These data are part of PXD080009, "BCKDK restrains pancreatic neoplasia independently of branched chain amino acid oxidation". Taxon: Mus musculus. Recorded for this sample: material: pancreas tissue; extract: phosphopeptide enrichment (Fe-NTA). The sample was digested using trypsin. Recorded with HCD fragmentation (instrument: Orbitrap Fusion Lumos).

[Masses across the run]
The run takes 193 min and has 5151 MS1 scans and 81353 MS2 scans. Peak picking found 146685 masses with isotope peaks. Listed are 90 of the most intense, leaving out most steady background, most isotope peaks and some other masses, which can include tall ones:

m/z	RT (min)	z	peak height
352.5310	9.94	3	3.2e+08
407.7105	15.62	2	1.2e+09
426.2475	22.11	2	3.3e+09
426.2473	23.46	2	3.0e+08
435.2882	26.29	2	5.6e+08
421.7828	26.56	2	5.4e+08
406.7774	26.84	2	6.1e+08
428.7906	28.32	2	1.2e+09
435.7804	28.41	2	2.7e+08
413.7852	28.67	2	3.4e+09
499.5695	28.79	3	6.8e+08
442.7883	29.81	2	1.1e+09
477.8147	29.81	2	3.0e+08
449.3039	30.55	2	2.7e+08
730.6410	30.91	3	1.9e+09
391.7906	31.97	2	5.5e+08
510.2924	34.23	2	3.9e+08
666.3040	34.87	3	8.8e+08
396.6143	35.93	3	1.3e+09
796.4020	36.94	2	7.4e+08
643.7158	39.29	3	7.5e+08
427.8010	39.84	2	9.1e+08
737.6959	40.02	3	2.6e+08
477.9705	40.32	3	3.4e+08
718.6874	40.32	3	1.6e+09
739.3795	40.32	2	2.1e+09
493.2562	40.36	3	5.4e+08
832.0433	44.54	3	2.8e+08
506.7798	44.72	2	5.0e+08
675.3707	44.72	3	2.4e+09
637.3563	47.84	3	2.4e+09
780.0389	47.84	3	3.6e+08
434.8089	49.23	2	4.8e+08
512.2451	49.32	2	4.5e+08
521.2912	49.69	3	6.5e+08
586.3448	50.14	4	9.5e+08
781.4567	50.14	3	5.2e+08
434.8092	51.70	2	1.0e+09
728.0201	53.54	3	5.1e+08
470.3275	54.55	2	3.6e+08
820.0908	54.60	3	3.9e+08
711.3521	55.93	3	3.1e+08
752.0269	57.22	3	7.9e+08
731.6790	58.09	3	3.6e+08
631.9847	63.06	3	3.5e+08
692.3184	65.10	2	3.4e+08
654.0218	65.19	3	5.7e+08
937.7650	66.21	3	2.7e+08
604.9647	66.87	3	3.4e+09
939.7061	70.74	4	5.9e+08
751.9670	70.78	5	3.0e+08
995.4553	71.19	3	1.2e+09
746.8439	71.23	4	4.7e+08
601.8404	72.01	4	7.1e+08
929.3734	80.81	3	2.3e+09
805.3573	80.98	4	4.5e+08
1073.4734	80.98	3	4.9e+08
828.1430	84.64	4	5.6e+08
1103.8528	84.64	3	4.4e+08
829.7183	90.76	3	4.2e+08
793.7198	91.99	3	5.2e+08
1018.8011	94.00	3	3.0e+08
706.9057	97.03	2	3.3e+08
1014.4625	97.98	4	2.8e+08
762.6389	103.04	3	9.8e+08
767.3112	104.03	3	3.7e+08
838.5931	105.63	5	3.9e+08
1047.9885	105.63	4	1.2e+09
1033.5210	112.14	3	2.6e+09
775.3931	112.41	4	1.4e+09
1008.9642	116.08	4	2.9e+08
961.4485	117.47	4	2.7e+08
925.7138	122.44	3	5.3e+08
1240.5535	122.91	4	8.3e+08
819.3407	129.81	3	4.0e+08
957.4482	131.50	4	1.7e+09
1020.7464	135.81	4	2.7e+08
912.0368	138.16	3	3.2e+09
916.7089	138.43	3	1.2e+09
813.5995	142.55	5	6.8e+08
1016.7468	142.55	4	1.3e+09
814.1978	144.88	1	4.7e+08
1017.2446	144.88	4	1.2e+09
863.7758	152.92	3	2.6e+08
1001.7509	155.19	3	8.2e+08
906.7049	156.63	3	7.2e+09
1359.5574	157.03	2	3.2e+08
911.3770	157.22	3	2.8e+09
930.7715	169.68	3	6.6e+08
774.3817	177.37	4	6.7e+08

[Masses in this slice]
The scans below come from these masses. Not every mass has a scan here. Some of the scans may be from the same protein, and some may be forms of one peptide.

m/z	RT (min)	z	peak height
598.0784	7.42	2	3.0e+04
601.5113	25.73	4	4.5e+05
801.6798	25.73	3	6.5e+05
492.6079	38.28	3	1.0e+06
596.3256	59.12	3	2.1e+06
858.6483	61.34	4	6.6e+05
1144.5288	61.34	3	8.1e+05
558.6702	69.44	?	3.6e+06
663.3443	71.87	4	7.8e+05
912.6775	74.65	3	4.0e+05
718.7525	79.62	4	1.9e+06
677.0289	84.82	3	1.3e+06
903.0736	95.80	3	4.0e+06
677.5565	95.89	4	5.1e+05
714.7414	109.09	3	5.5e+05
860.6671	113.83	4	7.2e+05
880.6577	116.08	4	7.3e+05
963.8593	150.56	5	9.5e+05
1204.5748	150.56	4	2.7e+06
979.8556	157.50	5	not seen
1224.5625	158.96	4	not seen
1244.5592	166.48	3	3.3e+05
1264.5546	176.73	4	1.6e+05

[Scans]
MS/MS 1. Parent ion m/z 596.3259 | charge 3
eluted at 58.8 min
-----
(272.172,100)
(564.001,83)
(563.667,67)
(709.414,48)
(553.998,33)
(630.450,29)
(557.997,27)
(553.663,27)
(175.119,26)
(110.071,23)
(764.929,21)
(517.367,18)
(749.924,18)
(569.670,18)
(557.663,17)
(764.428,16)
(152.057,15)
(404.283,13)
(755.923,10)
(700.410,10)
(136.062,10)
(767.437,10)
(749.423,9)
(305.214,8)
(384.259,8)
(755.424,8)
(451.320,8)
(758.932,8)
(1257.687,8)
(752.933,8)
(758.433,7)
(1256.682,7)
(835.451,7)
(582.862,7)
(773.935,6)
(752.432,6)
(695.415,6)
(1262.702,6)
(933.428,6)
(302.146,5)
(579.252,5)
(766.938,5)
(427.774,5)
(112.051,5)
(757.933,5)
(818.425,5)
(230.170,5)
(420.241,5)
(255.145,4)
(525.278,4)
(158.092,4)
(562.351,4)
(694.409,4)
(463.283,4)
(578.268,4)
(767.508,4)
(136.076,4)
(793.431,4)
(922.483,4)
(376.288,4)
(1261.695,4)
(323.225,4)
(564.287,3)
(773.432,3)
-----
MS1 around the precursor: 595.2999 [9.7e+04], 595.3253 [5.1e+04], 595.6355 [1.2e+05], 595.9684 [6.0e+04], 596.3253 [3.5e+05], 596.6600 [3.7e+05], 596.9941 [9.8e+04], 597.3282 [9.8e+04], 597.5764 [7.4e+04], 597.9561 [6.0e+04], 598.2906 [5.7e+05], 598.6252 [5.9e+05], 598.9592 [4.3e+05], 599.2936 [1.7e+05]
Fragment assignments: 175.119 (y1), 272.172 (y2), 933.428 (y8), 404.283 (b1), 517.367 (b2), 630.450 (b3), 767.508 (b4), 384.259 (b4++), 427.774 (b5++), 582.862 (b8++), 158.092 (y1-NH3), 255.145 (y2-NH3), 525.278 (y5-H3PO4), 835.451 (y8-H3PO4), 922.483 (y9-H3PO4), 709.414 (b11-H3PO4++), 376.288 (a1), 563.667 (precursor-H3PO4+++), 110.071 (Imm-H), 305.214 (whole tag), 564.001 (precursor-H3PO4+++ isotope)
Sequences that fit: {"[+304.2071]-VLLHSPGRPSS[+79.9663]PR": 0.98}
From: PDZ and LIM domain protein 2 (Pdlim2, Q8R1G6)

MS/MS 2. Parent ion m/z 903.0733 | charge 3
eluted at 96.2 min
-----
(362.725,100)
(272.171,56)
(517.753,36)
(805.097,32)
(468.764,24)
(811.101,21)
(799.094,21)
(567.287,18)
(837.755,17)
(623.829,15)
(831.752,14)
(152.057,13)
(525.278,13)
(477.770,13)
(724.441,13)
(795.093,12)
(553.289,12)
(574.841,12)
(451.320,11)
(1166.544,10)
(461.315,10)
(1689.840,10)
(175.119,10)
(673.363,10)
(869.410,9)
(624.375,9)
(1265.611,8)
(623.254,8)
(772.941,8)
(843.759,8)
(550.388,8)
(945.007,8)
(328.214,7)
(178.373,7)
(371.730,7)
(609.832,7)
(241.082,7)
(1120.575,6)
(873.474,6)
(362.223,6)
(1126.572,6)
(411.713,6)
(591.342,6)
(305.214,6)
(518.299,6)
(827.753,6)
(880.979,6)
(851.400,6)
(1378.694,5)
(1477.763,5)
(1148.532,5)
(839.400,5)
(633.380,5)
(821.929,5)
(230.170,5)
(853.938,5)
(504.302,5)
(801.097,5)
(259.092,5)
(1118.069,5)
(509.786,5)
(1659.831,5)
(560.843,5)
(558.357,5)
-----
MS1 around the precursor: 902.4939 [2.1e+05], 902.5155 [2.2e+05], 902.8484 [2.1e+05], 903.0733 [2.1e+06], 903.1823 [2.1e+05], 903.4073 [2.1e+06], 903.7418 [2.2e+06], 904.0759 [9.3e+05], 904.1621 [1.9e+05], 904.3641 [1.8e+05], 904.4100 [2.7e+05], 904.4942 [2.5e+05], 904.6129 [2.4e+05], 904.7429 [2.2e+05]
Fragment assignments: 175.119 (y1), 272.171 (y2), 623.254 (y5), 461.315 (b1), 328.214 (b3++), 411.713 (b4++), 517.753 (b6++), 567.287 (b7++), 623.829 (b8++), 673.363 (b9++), 525.278 (y5-H3PO4), 869.410 (y8-H3PO4), 724.441 (b4-H3PO4), 362.725 (b4-H3PO4++), 468.764 (b6-H3PO4++), 518.299 (b7-H3PO4++), 574.841 (b8-H3PO4++), 624.375 (b9-H3PO4++), 821.929 (b12-H3PO4++), 305.214 (whole tag)
Sequences that fit: {"[+304.2071]-RPPS[+79.9663]PDVIVLS[+79.9663]DSEQPSS[+79.9663]PR": 0.90, "[+304.2071]-RPPS[+79.9663]PDVIVLS[+79.9663]DSEQPS[+79.9663]SPR": 0.05}
Localization is not certain.
From: Transcriptional repressor p66 alpha (Gatad2a, Q8CHY6)

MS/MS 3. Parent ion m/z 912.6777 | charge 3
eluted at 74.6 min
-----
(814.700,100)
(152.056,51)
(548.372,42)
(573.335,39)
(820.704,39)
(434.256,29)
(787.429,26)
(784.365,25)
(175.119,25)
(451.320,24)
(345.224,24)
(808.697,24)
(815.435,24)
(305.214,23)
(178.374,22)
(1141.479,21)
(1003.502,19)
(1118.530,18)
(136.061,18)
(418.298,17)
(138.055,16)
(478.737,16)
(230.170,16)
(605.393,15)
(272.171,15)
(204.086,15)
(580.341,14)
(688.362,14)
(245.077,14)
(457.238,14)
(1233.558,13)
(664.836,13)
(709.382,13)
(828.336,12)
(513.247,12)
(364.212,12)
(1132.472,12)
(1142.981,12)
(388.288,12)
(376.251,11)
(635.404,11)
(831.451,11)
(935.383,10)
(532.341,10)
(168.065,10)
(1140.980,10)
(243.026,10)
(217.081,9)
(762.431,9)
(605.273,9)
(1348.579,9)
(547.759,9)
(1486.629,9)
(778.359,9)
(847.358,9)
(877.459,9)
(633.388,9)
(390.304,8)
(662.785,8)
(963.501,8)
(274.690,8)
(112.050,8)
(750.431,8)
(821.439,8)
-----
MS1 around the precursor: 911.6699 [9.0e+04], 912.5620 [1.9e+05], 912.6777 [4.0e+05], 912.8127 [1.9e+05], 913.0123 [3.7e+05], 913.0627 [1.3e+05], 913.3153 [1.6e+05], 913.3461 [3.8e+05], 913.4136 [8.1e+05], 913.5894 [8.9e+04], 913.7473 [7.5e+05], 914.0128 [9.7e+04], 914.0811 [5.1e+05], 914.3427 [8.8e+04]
Fragment assignments: 175.119 (y1), 345.224 (y3), 573.335 (y5), 688.362 (y6), 787.429 (y7), 1003.502 (y9), 1118.530 (y10), 1233.558 (y11), 1348.579 (y12), 434.256 (b1), 364.212 (b3++), 457.238 (y4-NH3), 478.737 (b5-H3PO4++), 305.214 (whole tag)
Sequences that fit: {"[+304.2071]-EHRC[+57.0215]S[+79.9663]S[+79.9663]S[+79.9663]DDDTDVDVEGLR": 0.98}
From: Pre-B-cell leukemia transcription factor-interacting protein 1 (Pbxip1, Q3TVI8)

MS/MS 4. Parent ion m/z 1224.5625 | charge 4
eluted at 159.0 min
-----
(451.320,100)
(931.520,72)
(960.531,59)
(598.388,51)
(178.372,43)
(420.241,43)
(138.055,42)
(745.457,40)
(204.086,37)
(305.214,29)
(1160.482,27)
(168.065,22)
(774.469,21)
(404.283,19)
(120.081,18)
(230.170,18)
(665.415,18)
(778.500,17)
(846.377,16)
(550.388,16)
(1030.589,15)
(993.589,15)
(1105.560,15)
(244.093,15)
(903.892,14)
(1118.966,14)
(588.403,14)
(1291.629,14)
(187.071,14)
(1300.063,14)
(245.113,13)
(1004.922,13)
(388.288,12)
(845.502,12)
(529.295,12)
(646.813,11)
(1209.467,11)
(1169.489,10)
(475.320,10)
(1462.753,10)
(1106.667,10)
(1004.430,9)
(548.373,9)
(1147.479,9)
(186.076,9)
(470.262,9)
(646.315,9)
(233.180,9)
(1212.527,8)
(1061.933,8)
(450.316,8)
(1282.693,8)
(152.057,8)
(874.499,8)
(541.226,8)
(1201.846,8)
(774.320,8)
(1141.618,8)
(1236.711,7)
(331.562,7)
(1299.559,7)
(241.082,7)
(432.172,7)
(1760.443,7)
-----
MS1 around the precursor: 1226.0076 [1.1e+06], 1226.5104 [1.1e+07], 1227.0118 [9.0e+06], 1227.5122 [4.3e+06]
Fragment assignments: 451.320 (y1), 598.388 (y2), 745.457 (y3), 874.499 (y4), 931.520 (y5), 1030.589 (y6), 420.241 (b1), 1105.560 (b7), 1291.629 (b9), 646.315 (b9++), 1141.618 (y7-NH3), 846.377 (b13-H3PO4++), 1004.430 (b16-H3PO4++), 1209.467 (b19-NH3++), 244.093 (int(GEG)), 432.172 (int(STDQ)), 120.081 (Imm-F), 305.214 (whole tag), 646.813 (b9++ isotope)
Sequences that fit: {"[+304.2071]-DYGPRPDADSES[+79.9663]DNSDNNTIFVQGLGEGVSTDQVGEFFK[+304.2071]": 0.50, "[+304.2071]-DYGPRPDADS[+79.9663]ESDNSDNNTIFVQGLGEGVSTDQVGEFFK[+304.2071]": 0.30}
Localization is not certain.
From: TAF15 RNA polymerase II, TATA box binding protein (TBP)-associated factor (Taf15, Q8BQ46), if the peptide is right

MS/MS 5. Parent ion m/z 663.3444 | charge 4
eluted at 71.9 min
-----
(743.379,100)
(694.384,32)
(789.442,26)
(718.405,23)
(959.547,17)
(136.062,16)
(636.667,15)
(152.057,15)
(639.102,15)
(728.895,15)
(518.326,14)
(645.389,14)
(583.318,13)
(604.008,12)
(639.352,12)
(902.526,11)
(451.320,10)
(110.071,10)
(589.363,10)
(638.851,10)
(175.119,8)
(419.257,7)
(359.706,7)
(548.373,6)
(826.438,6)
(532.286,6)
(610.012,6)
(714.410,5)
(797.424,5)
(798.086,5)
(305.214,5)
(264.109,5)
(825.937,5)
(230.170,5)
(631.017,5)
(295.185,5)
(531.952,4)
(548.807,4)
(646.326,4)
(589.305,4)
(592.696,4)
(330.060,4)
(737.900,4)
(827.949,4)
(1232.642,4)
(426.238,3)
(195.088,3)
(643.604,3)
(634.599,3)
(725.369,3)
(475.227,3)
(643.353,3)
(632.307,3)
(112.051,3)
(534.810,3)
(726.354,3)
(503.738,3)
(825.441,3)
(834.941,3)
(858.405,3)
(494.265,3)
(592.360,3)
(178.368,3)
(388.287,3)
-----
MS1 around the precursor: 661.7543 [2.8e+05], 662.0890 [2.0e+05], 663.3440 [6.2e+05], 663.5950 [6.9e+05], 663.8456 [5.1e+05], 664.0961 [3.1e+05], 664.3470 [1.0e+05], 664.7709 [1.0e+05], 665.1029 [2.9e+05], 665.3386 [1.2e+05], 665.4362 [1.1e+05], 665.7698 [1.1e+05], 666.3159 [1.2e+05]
Fragment assignments: 175.119 (y1), 532.286 (y6), 589.305 (y7), 646.326 (y8), 743.379 (y9), 858.405 (y10), 694.384 (y12++), 419.257 (b1), 518.326 (b2), 589.363 (b3), 718.405 (b4), 789.442 (b5), 902.526 (b6), 959.547 (b7), 548.807 (b8++), 632.307 (b9++), 636.667 (b12+++), 725.369 (y9-H2O), 726.354 (y9-NH3), 728.895 (y13-H3PO4++), 797.424 (y14-H3PO4++), 825.937 (y15-H3PO4++), 583.318 (b9-H3PO4++), 638.851 (precursor-H3PO4++++), 195.088 (int(GH)), 645.389 (int(PK[+304.2071]D)), 110.071 (Imm-H), 305.214 (whole tag), 639.102 (precursor-H3PO4++++ isotope), 639.352 (precursor-H3PO4++++ 2nd isotope), 826.438 (y15-H3PO4++ isotope)
Sequences that fit: {"[+304.2071]-NVAEALGHS[+79.9663]PK[+304.2071]DPGGGGGSVR": 0.99}
From: Interferon regulatory factor 2-binding protein 1 (Irf2bp1, Q8R3Y8)

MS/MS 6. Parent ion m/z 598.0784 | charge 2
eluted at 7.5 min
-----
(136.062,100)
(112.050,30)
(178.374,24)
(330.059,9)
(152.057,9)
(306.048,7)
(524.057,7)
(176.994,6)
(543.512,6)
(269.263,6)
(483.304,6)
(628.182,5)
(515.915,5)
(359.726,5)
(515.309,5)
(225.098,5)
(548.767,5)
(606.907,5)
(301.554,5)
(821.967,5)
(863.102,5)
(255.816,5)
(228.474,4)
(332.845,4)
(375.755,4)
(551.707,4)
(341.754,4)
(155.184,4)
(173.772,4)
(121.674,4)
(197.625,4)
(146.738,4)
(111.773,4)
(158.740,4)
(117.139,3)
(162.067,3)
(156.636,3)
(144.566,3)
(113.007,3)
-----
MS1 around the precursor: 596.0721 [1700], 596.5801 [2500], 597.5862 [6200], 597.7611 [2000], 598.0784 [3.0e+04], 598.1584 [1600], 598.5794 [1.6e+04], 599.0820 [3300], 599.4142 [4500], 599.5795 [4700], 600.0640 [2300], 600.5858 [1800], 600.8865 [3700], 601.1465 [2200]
Fragment assignments: no ion series assigned
Sequences that fit: unknown

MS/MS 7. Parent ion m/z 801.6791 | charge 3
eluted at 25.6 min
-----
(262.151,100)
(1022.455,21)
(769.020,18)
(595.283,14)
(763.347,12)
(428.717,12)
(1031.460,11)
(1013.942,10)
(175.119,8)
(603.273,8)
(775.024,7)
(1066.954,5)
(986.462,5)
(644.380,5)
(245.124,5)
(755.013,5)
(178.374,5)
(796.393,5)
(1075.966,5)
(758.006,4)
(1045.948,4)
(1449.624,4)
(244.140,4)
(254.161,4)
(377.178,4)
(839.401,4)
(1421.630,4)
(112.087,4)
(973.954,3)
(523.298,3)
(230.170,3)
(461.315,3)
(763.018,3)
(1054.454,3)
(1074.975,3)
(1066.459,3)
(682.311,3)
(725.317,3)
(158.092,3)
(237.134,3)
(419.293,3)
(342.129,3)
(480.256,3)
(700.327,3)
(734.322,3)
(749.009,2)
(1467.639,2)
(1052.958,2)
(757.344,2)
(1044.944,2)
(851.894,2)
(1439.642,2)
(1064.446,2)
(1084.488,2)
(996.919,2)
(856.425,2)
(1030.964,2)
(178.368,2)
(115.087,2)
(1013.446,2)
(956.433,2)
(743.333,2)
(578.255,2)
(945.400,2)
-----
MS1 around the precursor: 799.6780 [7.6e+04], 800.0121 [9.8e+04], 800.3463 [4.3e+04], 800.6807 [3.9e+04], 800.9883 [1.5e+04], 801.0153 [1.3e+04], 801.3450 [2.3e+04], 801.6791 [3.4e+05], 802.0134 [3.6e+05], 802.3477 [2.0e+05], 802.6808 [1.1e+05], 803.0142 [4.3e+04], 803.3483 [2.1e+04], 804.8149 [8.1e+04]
Fragment assignments: 175.119 (y1), 262.151 (y2), 377.178 (y3), 603.273 (y5), 856.425 (y7), 428.717 (y7++), 461.315 (b1), 158.092 (y1-NH3), 244.140 (y2-H2O), 245.124 (y2-NH3), 839.401 (y7-NH3), 644.380 (b3-H3PO4), 1449.624 (b9-H3PO4), 851.894 (b11-H3PO4++), 1022.455 (b14-H3PO4++), 769.020 (precursor-H3PO4+++), 254.161 (int(PR)), 342.129 (int(PED)), 480.256 (int(EPRP)), 595.283 (int(PRPED)), 682.311 (int(PRPEDS)), 112.087 (Imm-R-NH3)
Sequences that fit: {"[+304.2071]-RNS[+79.9663]C[+57.0215]NQC[+57.0215]NEPRPEDSR": 0.90}
From: TAF15 RNA polymerase II, TATA box binding protein (TBP)-associated factor (Taf15, Q8BQ46)

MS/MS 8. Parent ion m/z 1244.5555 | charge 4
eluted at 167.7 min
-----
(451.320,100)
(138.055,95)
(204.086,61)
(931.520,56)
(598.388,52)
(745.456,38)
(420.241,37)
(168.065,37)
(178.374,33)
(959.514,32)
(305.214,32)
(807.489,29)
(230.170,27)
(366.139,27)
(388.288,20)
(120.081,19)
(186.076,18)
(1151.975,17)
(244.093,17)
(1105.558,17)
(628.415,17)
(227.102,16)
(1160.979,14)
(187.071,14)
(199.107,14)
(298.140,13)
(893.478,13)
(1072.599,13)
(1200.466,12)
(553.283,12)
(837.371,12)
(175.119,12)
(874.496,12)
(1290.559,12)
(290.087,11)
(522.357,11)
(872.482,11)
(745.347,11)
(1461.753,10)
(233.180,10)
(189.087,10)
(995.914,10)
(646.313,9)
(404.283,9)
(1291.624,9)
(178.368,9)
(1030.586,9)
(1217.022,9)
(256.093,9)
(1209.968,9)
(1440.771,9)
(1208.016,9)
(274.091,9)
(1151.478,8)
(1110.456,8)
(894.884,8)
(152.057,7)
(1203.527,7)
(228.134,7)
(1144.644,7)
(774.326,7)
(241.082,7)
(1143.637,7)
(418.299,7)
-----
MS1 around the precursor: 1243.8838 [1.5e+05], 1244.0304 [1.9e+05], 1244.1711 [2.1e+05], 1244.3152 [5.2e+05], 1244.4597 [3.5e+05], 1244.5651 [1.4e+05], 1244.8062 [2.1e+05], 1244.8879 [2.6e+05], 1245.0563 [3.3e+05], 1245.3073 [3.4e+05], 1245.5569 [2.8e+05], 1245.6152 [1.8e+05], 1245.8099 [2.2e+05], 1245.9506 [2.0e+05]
Fragment assignments: 451.320 (y1), 598.388 (y2), 745.456 (y3), 874.496 (y4), 931.520 (y5), 1030.586 (y6), 1461.753 (y10), 420.241 (b1), 893.478 (b5), 1105.558 (b7), 553.283 (b7++), 1291.624 (b9), 646.313 (b9++), 745.347 (b11-H3PO4++), 228.134 (int(GLG)), 244.093 (int(GEG)), 120.081 (Imm-F), 305.214 (whole tag)
Sequences that fit: {"[+304.2071]-DYGPRPDADS[+79.9663]ESDNS[+79.9663]DNNTIFVQGLGEGVSTDQVGEFFK[+304.2071]": 0.25, "[+304.2071]-DYGPRPDADS[+79.9663]ESDNSDNNT[+79.9663]IFVQGLGEGVSTDQVGEFFK[+304.2071]": 0.20, "[+304.2071]-DYGPRPDADS[+79.9663]ES[+79.9663]DNSDNNTIFVQGLGEGVSTDQVGEFFK[+304.2071]": 0.20, "[+304.2071]-DYGPRPDADS[+79.9663]ESDNSDNNTIFVQGLGEGVS[+79.9663]TDQVGEFFK[+304.2071]": 0.05}
Localization is not certain.
From: TAF15 RNA polymerase II, TATA box binding protein (TBP)-associated factor (Taf15, Q8BQ46), if the peptide is right

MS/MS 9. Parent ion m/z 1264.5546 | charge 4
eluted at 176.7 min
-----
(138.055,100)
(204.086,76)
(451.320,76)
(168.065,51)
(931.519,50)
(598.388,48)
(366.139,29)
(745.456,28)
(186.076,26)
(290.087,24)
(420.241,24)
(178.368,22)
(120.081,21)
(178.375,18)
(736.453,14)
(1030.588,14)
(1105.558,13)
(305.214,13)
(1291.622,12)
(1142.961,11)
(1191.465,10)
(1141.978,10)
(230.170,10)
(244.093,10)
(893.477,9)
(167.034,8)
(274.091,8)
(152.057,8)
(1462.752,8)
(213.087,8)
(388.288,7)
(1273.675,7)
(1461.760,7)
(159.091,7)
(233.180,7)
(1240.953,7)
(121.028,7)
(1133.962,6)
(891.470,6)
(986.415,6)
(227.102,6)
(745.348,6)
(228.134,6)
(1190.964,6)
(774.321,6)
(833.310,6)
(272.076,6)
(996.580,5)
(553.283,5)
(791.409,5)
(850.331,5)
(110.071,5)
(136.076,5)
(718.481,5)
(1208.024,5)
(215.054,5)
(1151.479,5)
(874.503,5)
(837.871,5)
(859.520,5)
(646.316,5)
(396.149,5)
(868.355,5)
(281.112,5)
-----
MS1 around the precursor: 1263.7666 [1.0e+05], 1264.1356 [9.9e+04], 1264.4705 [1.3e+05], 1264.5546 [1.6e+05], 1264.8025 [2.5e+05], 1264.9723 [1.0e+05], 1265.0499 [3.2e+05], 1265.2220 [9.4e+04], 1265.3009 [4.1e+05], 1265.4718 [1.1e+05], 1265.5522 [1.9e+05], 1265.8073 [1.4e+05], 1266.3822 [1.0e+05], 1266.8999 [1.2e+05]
Fragment assignments: 451.320 (y1), 598.388 (y2), 745.456 (y3), 874.503 (y4), 931.519 (y5), 1030.588 (y6), 1273.675 (y8), 1461.760 (y10), 420.241 (b1), 893.477 (b5), 1105.558 (b7), 553.283 (b7++), 1291.622 (b9), 646.316 (b9++), 745.348 (b11-H3PO4++), 228.134 (int(GLG)), 244.093 (int(GEG)), 120.081 (Imm-F), 136.076 (Imm-Y), 305.214 (whole tag), 1462.752 (y10 isotope)
Sequences that fit: {"[+304.2071]-DYGPRPDADS[+79.9663]ES[+79.9663]DNS[+79.9663]DNNTIFVQGLGEGVSTDQVGEFFK[+304.2071]": 0.25, "[+304.2071]-DYGPRPDADS[+79.9663]ESDNS[+79.9663]DNNT[+79.9663]IFVQGLGEGVSTDQVGEFFK[+304.2071]": 0.15, "[+304.2071]-DYGPRPDADS[+79.9663]ES[+79.9663]DNSDNNT[+79.9663]IFVQGLGEGVSTDQVGEFFK[+304.2071]": 0.15, "[+304.2071]-DYGPRPDADS[+79.9663]ESDNS[+79.9663]DNNTIFVQGLGEGVS[+79.9663]TDQVGEFFK[+304.2071]": 0.05}
Localization is not certain.
From: TAF15 RNA polymerase II, TATA box binding protein (TBP)-associated factor (Taf15, Q8BQ46), if the peptide is right

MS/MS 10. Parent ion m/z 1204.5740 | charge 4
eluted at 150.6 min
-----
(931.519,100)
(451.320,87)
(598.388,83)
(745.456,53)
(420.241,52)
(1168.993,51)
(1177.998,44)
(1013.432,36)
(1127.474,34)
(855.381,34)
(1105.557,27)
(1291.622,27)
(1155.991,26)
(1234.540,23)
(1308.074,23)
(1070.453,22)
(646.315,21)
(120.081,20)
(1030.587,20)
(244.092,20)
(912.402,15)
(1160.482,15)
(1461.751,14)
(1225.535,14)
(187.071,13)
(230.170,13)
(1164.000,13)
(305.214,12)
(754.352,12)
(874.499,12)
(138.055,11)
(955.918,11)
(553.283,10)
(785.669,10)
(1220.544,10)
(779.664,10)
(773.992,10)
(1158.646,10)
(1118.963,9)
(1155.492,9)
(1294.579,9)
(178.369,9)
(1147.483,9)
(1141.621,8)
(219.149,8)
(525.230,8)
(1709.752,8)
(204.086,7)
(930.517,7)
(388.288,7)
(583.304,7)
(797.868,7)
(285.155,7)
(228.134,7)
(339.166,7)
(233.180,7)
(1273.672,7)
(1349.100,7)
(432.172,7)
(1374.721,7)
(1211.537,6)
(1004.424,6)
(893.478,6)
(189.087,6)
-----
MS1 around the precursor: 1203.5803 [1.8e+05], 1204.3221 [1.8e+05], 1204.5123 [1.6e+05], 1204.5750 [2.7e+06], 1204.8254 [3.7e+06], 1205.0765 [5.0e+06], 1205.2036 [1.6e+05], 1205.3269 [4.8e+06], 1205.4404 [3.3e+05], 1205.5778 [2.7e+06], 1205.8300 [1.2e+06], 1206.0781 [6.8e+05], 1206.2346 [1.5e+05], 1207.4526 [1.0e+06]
Fragment assignments: 451.320 (y1), 598.388 (y2), 745.456 (y3), 874.499 (y4), 931.519 (y5), 1030.587 (y6), 1158.646 (y7), 1273.672 (y8), 1374.721 (y9), 1461.751 (y10), 420.241 (b1), 583.304 (b2), 893.478 (b5), 1105.557 (b7), 553.283 (b7++), 1291.622 (b9), 646.315 (b9++), 754.352 (b11++), 797.868 (b12++), 1709.752 (b13), 855.381 (b13++), 912.402 (b14++), 955.918 (b15++), 1013.432 (b16++), 1070.453 (b17++), 1127.474 (b18++), 1177.998 (b19++), 1234.540 (b20++), 1308.074 (b21++), 1141.621 (y7-NH3), 1004.424 (b16-H2O++), 1118.963 (b18-NH3++), 1168.993 (b19-H2O++), 1225.535 (b20-H2O++), 1349.100 (b22-NH3++), 187.071 (int(DA)), 189.087 (int(ST)), 228.134 (int(VQ)), 244.092 (int(DQ)), 285.155 (int(VQG)), 432.172 (int(STDQ)), 120.081 (Imm-F), 305.214 (whole tag)
Sequences that fit: {"[+304.2071]-DYGPRPDADSESDNSDNNTIFVQGLGEGVSTDQVGEFFK[+304.2071]": 0.99}
From: TAF15 RNA polymerase II, TATA box binding protein (TBP)-associated factor (Taf15, Q8BQ46)

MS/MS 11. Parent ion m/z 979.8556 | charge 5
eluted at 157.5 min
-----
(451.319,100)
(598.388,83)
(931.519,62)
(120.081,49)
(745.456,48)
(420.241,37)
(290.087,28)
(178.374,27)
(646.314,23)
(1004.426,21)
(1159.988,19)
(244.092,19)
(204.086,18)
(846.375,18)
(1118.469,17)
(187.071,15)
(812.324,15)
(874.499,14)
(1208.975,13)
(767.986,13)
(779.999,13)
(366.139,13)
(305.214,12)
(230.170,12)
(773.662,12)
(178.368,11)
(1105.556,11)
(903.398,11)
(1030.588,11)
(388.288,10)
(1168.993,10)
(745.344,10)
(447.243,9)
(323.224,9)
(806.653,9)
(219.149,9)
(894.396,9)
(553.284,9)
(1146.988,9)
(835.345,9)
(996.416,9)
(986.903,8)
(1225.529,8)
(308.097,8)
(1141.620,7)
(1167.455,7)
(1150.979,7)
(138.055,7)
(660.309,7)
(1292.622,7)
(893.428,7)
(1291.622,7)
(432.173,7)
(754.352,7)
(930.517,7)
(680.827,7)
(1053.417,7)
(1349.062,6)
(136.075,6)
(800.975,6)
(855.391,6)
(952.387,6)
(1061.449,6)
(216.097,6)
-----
Compared with scan 10, the neutral mass is about 79.97 Da heavier. The peaks in common include that scan's b9, b9++, y1, y2, y3, y4, y5 and y6. Shifted by that mass, divided by the ion's charge: scan 10's b14++ to 952.387, b16++ to 1053.417, b18++ to 1167.455.
Fragment assignments: 451.319 (y1), 598.388 (y2), 745.456 (y3), 874.499 (y4), 931.519 (y5), 1030.588 (y6), 420.241 (b1), 447.243 (b5++), 1105.556 (b7), 553.284 (b7++), 1291.622 (b9), 646.314 (b9++), 952.387 (b14++), 1053.417 (b16++), 1167.455 (b18++), 1141.620 (y7-NH3), 680.827 (b10-H3PO4++), 745.344 (b11-H3PO4++), 846.375 (b13-H3PO4++), 903.398 (b14-H3PO4++), 986.903 (b15-H2O++), 1004.426 (b16-H3PO4++), 1061.449 (b17-H3PO4++), 1118.469 (b18-H3PO4++), 1168.993 (b19-H3PO4++), 1208.975 (b19-H2O++), 1225.529 (b20-H3PO4++), 187.071 (int(DA)), 216.097 (int(NT)), 244.092 (int(DQ)), 432.173 (int(STDQ)), 120.081 (Imm-F), 136.075 (Imm-Y), 305.214 (whole tag), 1292.622 (b9 isotope)
Sequences that fit: {"[+304.2071]-DYGPRPDADS[+79.9663]ESDNSDNNTIFVQGLGEGVSTDQVGEFFK[+304.2071]": 0.85, "[+304.2071]-DYGPRPDADSES[+79.9663]DNSDNNTIFVQGLGEGVSTDQVGEFFK[+304.2071]": 0.15}
Localization is not certain.
From: TAF15 RNA polymerase II, TATA box binding protein (TBP)-associated factor (Taf15, Q8BQ46)

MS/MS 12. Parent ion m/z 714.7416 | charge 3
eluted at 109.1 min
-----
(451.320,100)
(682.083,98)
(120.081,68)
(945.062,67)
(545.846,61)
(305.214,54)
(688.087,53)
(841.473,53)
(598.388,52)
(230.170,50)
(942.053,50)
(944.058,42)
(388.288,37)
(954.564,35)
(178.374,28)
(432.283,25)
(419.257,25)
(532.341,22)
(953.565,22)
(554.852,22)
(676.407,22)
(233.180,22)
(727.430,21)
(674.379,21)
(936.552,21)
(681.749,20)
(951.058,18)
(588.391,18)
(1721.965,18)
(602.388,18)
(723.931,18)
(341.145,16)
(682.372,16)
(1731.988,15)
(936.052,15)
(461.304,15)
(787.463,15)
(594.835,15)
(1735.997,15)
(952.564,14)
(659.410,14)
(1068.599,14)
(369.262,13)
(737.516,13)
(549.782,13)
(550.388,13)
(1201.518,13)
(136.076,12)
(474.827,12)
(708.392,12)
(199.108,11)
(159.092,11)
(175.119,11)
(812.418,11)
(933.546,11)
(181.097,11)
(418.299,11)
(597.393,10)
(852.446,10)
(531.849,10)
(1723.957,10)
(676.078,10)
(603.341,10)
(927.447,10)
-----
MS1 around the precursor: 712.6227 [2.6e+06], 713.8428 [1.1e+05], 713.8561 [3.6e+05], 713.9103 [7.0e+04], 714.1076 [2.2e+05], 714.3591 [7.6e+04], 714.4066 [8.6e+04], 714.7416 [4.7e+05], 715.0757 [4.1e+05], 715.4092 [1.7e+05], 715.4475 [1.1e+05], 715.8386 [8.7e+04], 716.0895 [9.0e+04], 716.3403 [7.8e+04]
Fragment assignments: 451.320 (y1), 598.388 (y2), 727.430 (y3), 841.473 (y4), 954.564 (y5), 1068.599 (y6), 737.516 (b1), 369.262 (b1++), 594.835 (b5++), 708.392 (b7++), 936.552 (y5-H2O), 432.283 (b3-H3PO4++), 545.846 (b5-H3PO4++), 602.388 (b6-H3PO4++), 659.410 (b7-H3PO4++), 723.931 (b8-H3PO4++), 933.546 (a3), 682.083 (precursor-H3PO4+++), 120.081 (Imm-F), 305.214 (whole tag)
Sequences that fit: {"[+304.2071]-K[+304.2071]GS[+79.9663]LNINEFK[+304.2071]": 0.99}
From: Protein S100-A13 (S100a13, P97352)

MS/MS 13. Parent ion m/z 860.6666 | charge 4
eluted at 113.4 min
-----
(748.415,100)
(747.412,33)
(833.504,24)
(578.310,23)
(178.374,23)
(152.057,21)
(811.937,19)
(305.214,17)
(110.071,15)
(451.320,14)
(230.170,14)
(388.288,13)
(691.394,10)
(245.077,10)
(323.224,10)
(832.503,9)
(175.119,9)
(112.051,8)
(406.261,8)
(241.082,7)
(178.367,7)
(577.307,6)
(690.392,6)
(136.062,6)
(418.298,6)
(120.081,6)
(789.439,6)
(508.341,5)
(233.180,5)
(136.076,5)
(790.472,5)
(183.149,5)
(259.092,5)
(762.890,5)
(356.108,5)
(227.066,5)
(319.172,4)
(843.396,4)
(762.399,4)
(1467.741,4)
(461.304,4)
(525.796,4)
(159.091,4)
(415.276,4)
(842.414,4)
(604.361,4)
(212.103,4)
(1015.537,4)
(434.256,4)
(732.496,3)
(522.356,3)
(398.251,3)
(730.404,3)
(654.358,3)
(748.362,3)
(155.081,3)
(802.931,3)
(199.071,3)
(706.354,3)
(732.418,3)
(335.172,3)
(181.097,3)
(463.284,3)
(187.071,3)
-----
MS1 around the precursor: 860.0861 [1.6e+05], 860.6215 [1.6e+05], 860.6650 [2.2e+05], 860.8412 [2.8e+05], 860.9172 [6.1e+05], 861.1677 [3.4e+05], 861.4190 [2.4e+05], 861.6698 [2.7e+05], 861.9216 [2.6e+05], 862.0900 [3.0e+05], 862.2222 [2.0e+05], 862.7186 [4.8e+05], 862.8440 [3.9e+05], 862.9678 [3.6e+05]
Fragment assignments: 451.320 (y1), 522.356 (y2), 732.496 (y4), 415.276 (y5++), 418.298 (b1), 604.361 (b3), 732.418 (b4), 789.439 (b5), 1015.537 (b7), 305.214 (whole tag)
Sequences that fit: {"[+304.2071]-LGEQGPEPGPTPPQT[+79.9663]PT[+79.9663]PPST[+79.9663]PPLAK[+304.2071]": 0.15, "[+304.2071]-LGEQGPEPGPT[+79.9663]PPQTPT[+79.9663]PPST[+79.9663]PPLAK[+304.2071]": 0.15, "[+304.2071]-LGEQGPEPGPT[+79.9663]PPQT[+79.9663]PTPPST[+79.9663]PPLAK[+304.2071]": 0.10, "[+304.2071]-LGEQGPEPGPT[+79.9663]PPQT[+79.9663]PT[+79.9663]PPSTPPLAK[+304.2071]": 0.10}
Localization is not certain.
From: Rho GTPase-activating protein 17 (Arhgap17, Q3UIA2), if the peptide is right

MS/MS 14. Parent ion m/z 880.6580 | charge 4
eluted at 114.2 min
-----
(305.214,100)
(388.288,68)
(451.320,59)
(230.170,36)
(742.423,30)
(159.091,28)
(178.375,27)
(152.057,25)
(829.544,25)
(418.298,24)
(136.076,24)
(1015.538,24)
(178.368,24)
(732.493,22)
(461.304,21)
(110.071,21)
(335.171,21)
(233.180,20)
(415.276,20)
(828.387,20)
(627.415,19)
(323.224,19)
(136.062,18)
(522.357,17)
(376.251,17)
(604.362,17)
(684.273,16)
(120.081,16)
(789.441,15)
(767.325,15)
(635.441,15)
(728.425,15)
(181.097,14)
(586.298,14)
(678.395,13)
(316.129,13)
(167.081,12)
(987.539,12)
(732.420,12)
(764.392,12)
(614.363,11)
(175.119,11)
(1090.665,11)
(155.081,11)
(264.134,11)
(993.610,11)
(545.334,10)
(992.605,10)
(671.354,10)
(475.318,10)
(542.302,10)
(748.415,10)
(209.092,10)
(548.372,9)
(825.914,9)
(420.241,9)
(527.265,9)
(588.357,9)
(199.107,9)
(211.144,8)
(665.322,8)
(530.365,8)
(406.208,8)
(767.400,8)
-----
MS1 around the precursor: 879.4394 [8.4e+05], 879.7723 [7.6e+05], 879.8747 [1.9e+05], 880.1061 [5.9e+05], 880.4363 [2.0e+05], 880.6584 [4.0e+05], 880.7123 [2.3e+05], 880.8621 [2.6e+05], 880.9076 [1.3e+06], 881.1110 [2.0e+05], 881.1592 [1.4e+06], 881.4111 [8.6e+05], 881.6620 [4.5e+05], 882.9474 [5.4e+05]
Fragment assignments: 451.320 (y1), 522.357 (y2), 635.441 (y3), 732.493 (y4), 829.544 (y5), 415.276 (y5++), 418.298 (b1), 475.318 (b2), 604.362 (b3), 732.420 (b4), 789.441 (b5), 1015.538 (b7), 987.539 (a7), 305.214 (whole tag)
Sequences that fit: {"[+304.2071]-LGEQGPEPGPT[+79.9663]PPQT[+79.9663]PT[+79.9663]PPST[+79.9663]PPLAK[+304.2071]": 0.35, "[+304.2071]-LGEQGPEPGPT[+79.9663]PPQT[+79.9663]PT[+79.9663]PPS[+79.9663]TPPLAK[+304.2071]": 0.15, "[+304.2071]-LGEQGPEPGPT[+79.9663]PPQTPT[+79.9663]PPS[+79.9663]T[+79.9663]PPLAK[+304.2071]": 0.10, "[+304.2071]-LGEQGPEPGPTPPQT[+79.9663]PT[+79.9663]PPS[+79.9663]T[+79.9663]PPLAK[+304.2071]": 0.10}
Localization is not certain.
From: Rho GTPase-activating protein 17 (Arhgap17, Q3UIA2), if the peptide is right

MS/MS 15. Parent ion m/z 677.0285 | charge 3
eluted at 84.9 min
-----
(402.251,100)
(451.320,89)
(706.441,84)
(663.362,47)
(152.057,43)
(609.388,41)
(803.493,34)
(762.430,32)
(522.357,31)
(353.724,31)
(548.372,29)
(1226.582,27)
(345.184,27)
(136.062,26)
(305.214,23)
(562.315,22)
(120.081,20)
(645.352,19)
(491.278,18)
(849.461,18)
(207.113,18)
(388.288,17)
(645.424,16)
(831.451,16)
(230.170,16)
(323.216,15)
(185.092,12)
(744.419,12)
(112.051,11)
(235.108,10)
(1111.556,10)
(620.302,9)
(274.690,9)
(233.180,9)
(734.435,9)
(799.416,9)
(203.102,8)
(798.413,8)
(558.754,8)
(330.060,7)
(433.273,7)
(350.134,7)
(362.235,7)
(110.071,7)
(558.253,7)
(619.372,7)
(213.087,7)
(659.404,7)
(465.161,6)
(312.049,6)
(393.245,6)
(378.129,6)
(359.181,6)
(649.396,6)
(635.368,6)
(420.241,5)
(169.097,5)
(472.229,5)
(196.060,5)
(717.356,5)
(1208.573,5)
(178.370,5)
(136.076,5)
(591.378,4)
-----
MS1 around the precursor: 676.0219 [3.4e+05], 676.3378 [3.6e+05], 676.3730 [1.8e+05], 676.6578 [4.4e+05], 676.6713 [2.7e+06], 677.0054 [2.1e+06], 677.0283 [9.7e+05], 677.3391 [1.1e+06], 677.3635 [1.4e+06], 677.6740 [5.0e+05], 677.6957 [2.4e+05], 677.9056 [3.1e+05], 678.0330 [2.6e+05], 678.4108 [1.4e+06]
Fragment assignments: 451.320 (y1), 522.357 (y2), 609.388 (y3), 706.441 (y4), 353.724 (y4++), 803.493 (y5), 402.251 (y5++), 362.235 (b1), 491.278 (b2), 562.315 (b3), 663.362 (b4), 762.430 (b5), 849.461 (b6), 1111.556 (b8), 1226.582 (b9), 591.378 (y3-H2O), 393.245 (y5-H2O++), 645.352 (b4-H2O), 744.419 (b5-H2O), 831.451 (b6-H2O), 1208.573 (b9-H2O), 635.368 (a4), 734.435 (a5), 185.092 (int(PS)), 207.113 (int(SF-CO)), 213.087 (int(DP)), 235.108 (int(SF)), 350.134 (int(SFD)), 378.129 (int(FDD)), 465.161 (int(SFDD)), 120.081 (Imm-F), 305.214 (whole tag)
Sequences that fit: {"[+304.2071]-GEATVSFDDPPSAK[+304.2071]": 0.99}
From: TAF15 RNA polymerase II, TATA box binding protein (TBP)-associated factor (Taf15, Q8BQ46)

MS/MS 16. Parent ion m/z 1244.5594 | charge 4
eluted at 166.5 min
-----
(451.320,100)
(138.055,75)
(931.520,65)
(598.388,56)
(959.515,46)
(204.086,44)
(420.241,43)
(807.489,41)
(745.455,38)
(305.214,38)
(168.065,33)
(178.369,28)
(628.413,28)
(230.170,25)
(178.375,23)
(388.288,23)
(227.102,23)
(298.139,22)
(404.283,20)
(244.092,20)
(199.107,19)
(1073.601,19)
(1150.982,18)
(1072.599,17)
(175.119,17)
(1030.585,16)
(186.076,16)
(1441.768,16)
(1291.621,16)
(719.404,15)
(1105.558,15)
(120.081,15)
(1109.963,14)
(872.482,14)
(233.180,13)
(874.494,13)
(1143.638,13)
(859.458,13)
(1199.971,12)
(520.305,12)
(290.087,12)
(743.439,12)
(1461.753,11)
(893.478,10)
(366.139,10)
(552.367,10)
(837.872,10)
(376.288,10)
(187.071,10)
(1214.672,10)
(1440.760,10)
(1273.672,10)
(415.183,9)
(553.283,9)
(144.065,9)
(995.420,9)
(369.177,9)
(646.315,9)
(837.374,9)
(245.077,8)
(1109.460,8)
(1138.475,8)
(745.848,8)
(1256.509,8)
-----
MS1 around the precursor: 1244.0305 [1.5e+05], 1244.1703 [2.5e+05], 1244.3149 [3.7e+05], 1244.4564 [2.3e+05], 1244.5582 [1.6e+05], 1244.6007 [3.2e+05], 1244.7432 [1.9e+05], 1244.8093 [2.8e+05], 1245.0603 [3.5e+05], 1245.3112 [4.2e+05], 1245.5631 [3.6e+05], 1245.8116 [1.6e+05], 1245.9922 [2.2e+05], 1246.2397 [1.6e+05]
Fragment assignments: 451.320 (y1), 598.388 (y2), 745.455 (y3), 874.494 (y4), 931.520 (y5), 1030.585 (y6), 1273.672 (y8), 1461.753 (y10), 420.241 (b1), 893.478 (b5), 1105.558 (b7), 553.283 (b7++), 1291.621 (b9), 646.315 (b9++), 244.092 (int(GEG)), 120.081 (Imm-F), 305.214 (whole tag)
Sequences that fit: {"[+304.2071]-DYGPRPDADSES[+79.9663]DNS[+79.9663]DNNTIFVQGLGEGVSTDQVGEFFK[+304.2071]": 0.20, "[+304.2071]-DYGPRPDADS[+79.9663]ESDNS[+79.9663]DNNTIFVQGLGEGVSTDQVGEFFK[+304.2071]": 0.15, "[+304.2071]-DYGPRPDADSESDNS[+79.9663]DNNT[+79.9663]IFVQGLGEGVSTDQVGEFFK[+304.2071]": 0.15, "[+304.2071]-DYGPRPDADS[+79.9663]ES[+79.9663]DNSDNNTIFVQGLGEGVSTDQVGEFFK[+304.2071]": 0.10}
Localization is not certain.
From: TAF15 RNA polymerase II, TATA box binding protein (TBP)-associated factor (Taf15, Q8BQ46), if the peptide is right

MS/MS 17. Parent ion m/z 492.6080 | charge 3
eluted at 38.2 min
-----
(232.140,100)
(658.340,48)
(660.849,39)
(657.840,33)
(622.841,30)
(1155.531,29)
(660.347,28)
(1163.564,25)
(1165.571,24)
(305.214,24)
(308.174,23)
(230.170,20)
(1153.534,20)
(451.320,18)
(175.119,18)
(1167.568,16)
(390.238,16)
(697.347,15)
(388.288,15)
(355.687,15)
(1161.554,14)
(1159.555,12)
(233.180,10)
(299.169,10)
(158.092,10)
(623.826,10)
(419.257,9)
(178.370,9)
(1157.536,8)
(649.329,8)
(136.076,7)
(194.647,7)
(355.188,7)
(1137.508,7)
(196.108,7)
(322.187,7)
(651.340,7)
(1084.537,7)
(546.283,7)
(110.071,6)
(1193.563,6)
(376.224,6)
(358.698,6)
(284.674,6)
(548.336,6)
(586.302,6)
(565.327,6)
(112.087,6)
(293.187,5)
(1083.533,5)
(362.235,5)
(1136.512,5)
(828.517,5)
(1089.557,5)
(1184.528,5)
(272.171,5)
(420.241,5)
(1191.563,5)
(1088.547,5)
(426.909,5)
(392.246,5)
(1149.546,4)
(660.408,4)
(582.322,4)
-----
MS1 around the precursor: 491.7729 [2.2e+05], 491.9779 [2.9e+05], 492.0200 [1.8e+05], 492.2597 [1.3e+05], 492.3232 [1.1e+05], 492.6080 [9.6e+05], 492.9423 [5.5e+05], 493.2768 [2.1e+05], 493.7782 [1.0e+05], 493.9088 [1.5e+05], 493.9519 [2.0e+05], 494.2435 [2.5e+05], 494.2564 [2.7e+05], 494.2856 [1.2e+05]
Fragment assignments: 175.119 (y1), 232.140 (y2), 390.238 (y4++), 362.235 (b1), 419.257 (b2), 582.322 (b3), 697.347 (b4), 565.327 (b5++), 622.841 (b6++), 158.092 (y1-NH3), 112.087 (Imm-R-NH3), 136.076 (Imm-Y), 305.214 (whole tag)
Sequences that fit: {"[+304.2071]-GGYDK[+304.2071]DGR": 0.99}
From: TAF15 RNA polymerase II, TATA box binding protein (TBP)-associated factor (Taf15, Q8BQ46)

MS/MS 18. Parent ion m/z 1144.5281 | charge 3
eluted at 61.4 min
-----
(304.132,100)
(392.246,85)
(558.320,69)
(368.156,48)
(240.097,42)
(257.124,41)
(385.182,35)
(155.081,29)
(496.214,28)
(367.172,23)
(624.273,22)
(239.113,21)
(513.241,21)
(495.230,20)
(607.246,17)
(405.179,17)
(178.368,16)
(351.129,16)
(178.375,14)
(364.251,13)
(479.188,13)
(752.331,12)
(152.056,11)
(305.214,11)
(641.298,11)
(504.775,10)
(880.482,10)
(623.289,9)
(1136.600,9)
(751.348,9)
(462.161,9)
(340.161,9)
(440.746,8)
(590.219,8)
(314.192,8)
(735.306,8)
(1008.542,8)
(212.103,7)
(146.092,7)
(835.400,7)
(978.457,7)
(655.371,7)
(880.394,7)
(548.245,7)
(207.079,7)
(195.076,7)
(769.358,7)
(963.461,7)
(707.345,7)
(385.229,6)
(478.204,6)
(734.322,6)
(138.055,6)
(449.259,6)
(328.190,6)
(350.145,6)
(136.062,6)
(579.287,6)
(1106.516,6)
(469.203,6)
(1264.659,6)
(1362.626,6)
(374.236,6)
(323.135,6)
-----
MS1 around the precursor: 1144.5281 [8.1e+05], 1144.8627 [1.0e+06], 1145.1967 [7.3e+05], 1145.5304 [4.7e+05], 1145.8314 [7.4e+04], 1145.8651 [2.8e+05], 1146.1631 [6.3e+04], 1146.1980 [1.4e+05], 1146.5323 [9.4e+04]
Fragment assignments: 207.079 (y2), 304.132 (y3), 405.179 (y4), 392.246 (b1), 978.457 (b6), 1106.516 (b7), 1362.626 (b9), 558.320 (b3-H3PO4), 655.371 (b4-H3PO4), 880.482 (b6-H3PO4), 1008.542 (b7-H3PO4), 1136.600 (b8-H3PO4), 1264.659 (b9-H3PO4), 364.251 (a1), 385.182 (int(QQQ)), 513.241 (int(QQQQ)), 579.287 (int(PPQQQ)), 707.345 (int(PPQQQQ)), 305.214 (whole tag)
Sequences that fit: {"[+304.2071]-SPS[+79.9663]PPQQQQQQQQQQQQQQQQQTPGM": 0.90}
From: Rho GTPase-activating protein 17 (Arhgap17, Q3UIA2)

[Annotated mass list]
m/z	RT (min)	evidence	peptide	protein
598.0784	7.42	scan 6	unlabelled	-
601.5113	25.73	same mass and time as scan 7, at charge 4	[+304.2071]-RNS[+79.9663]C[+57.0215]NQC[+57.0215]NEPRPEDSR	Taf15
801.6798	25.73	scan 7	[+304.2071]-RNS[+79.9663]C[+57.0215]NQC[+57.0215]NEPRPEDSR	Taf15
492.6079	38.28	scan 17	[+304.2071]-GGYDK[+304.2071]DGR	Taf15
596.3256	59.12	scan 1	[+304.2071]-VLLHSPGRPSS[+79.9663]PR	Pdlim2
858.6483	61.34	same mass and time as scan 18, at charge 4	[+304.2071]-SPS[+79.9663]PPQQQQQQQQQQQQQQQQQTPGM	Arhgap17
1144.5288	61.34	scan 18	[+304.2071]-SPS[+79.9663]PPQQQQQQQQQQQQQQQQQTPGM	Arhgap17
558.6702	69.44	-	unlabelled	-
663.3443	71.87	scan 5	[+304.2071]-NVAEALGHS[+79.9663]PK[+304.2071]DPGGGGGSVR	Irf2bp1
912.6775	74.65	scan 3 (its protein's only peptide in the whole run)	[+304.2071]-EHRC[+57.0215]S[+79.9663]S[+79.9663]S[+79.9663]DDDTDVDVEGLR	Pbxip1 (rests on one peptide)
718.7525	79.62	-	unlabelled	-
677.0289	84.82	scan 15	[+304.2071]-GEATVSFDDPPSAK[+304.2071]	Taf15
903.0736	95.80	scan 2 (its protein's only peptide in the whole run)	[+304.2071]-RPPS[+79.9663]PDVIVLS[+79.9663]DSEQPSS[+79.9663]PR (site uncertain)	Gatad2a (rests on one peptide)
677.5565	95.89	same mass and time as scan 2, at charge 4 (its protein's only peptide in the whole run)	[+304.2071]-RPPS[+79.9663]PDVIVLS[+79.9663]DSEQPSS[+79.9663]PR (site uncertain)	Gatad2a (rests on one peptide)
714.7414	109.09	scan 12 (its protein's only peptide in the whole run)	[+304.2071]-K[+304.2071]GS[+79.9663]LNINEFK[+304.2071]	S100a13 (rests on one peptide)
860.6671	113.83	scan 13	[+304.2071]-LGEQGPEPGPTPPQT[+79.9663]PT[+79.9663]PPST[+79.9663]PPLAK[+304.2071] (only a guess)	Arhgap17, if the peptide is right
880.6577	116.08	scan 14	[+304.2071]-LGEQGPEPGPT[+79.9663]PPQT[+79.9663]PT[+79.9663]PPST[+79.9663]PPLAK[+304.2071] (only a guess)	Arhgap17, if the peptide is right
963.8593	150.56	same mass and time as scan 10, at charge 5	[+304.2071]-DYGPRPDADSESDNSDNNTIFVQGLGEGVSTDQVGEFFK[+304.2071]	Taf15
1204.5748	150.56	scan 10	[+304.2071]-DYGPRPDADSESDNSDNNTIFVQGLGEGVSTDQVGEFFK[+304.2071]	Taf15
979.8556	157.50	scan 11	[+304.2071]-DYGPRPDADS[+79.9663]ESDNSDNNTIFVQGLGEGVSTDQVGEFFK[+304.2071] (site uncertain)	Taf15
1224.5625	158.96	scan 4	[+304.2071]-DYGPRPDADSES[+79.9663]DNSDNNTIFVQGLGEGVSTDQVGEFFK[+304.2071] (uncertain)	Taf15, if the peptide is right
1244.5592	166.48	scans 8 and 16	[+304.2071]-DYGPRPDADS[+79.9663]ESDNS[+79.9663]DNNTIFVQGLGEGVSTDQVGEFFK[+304.2071] (only a guess)	Taf15, if the peptide is right
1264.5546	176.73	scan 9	[+304.2071]-DYGPRPDADS[+79.9663]ES[+79.9663]DNS[+79.9663]DNNTIFVQGLGEGVSTDQVGEFFK[+304.2071] (only a guess)	Taf15, if the peptide is right

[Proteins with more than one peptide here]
- Scans 7, 10, 11, 15 and 17: 4 peptides of TAF15 RNA polymerase II, TATA box binding protein (TBP)-associated factor (Taf15, Q8BQ46). These scans cover residues 186-193, 215-253, 282-295 and 371-386 of its 557 residues. Scans 4, 8, 9 and 16 may belong here too.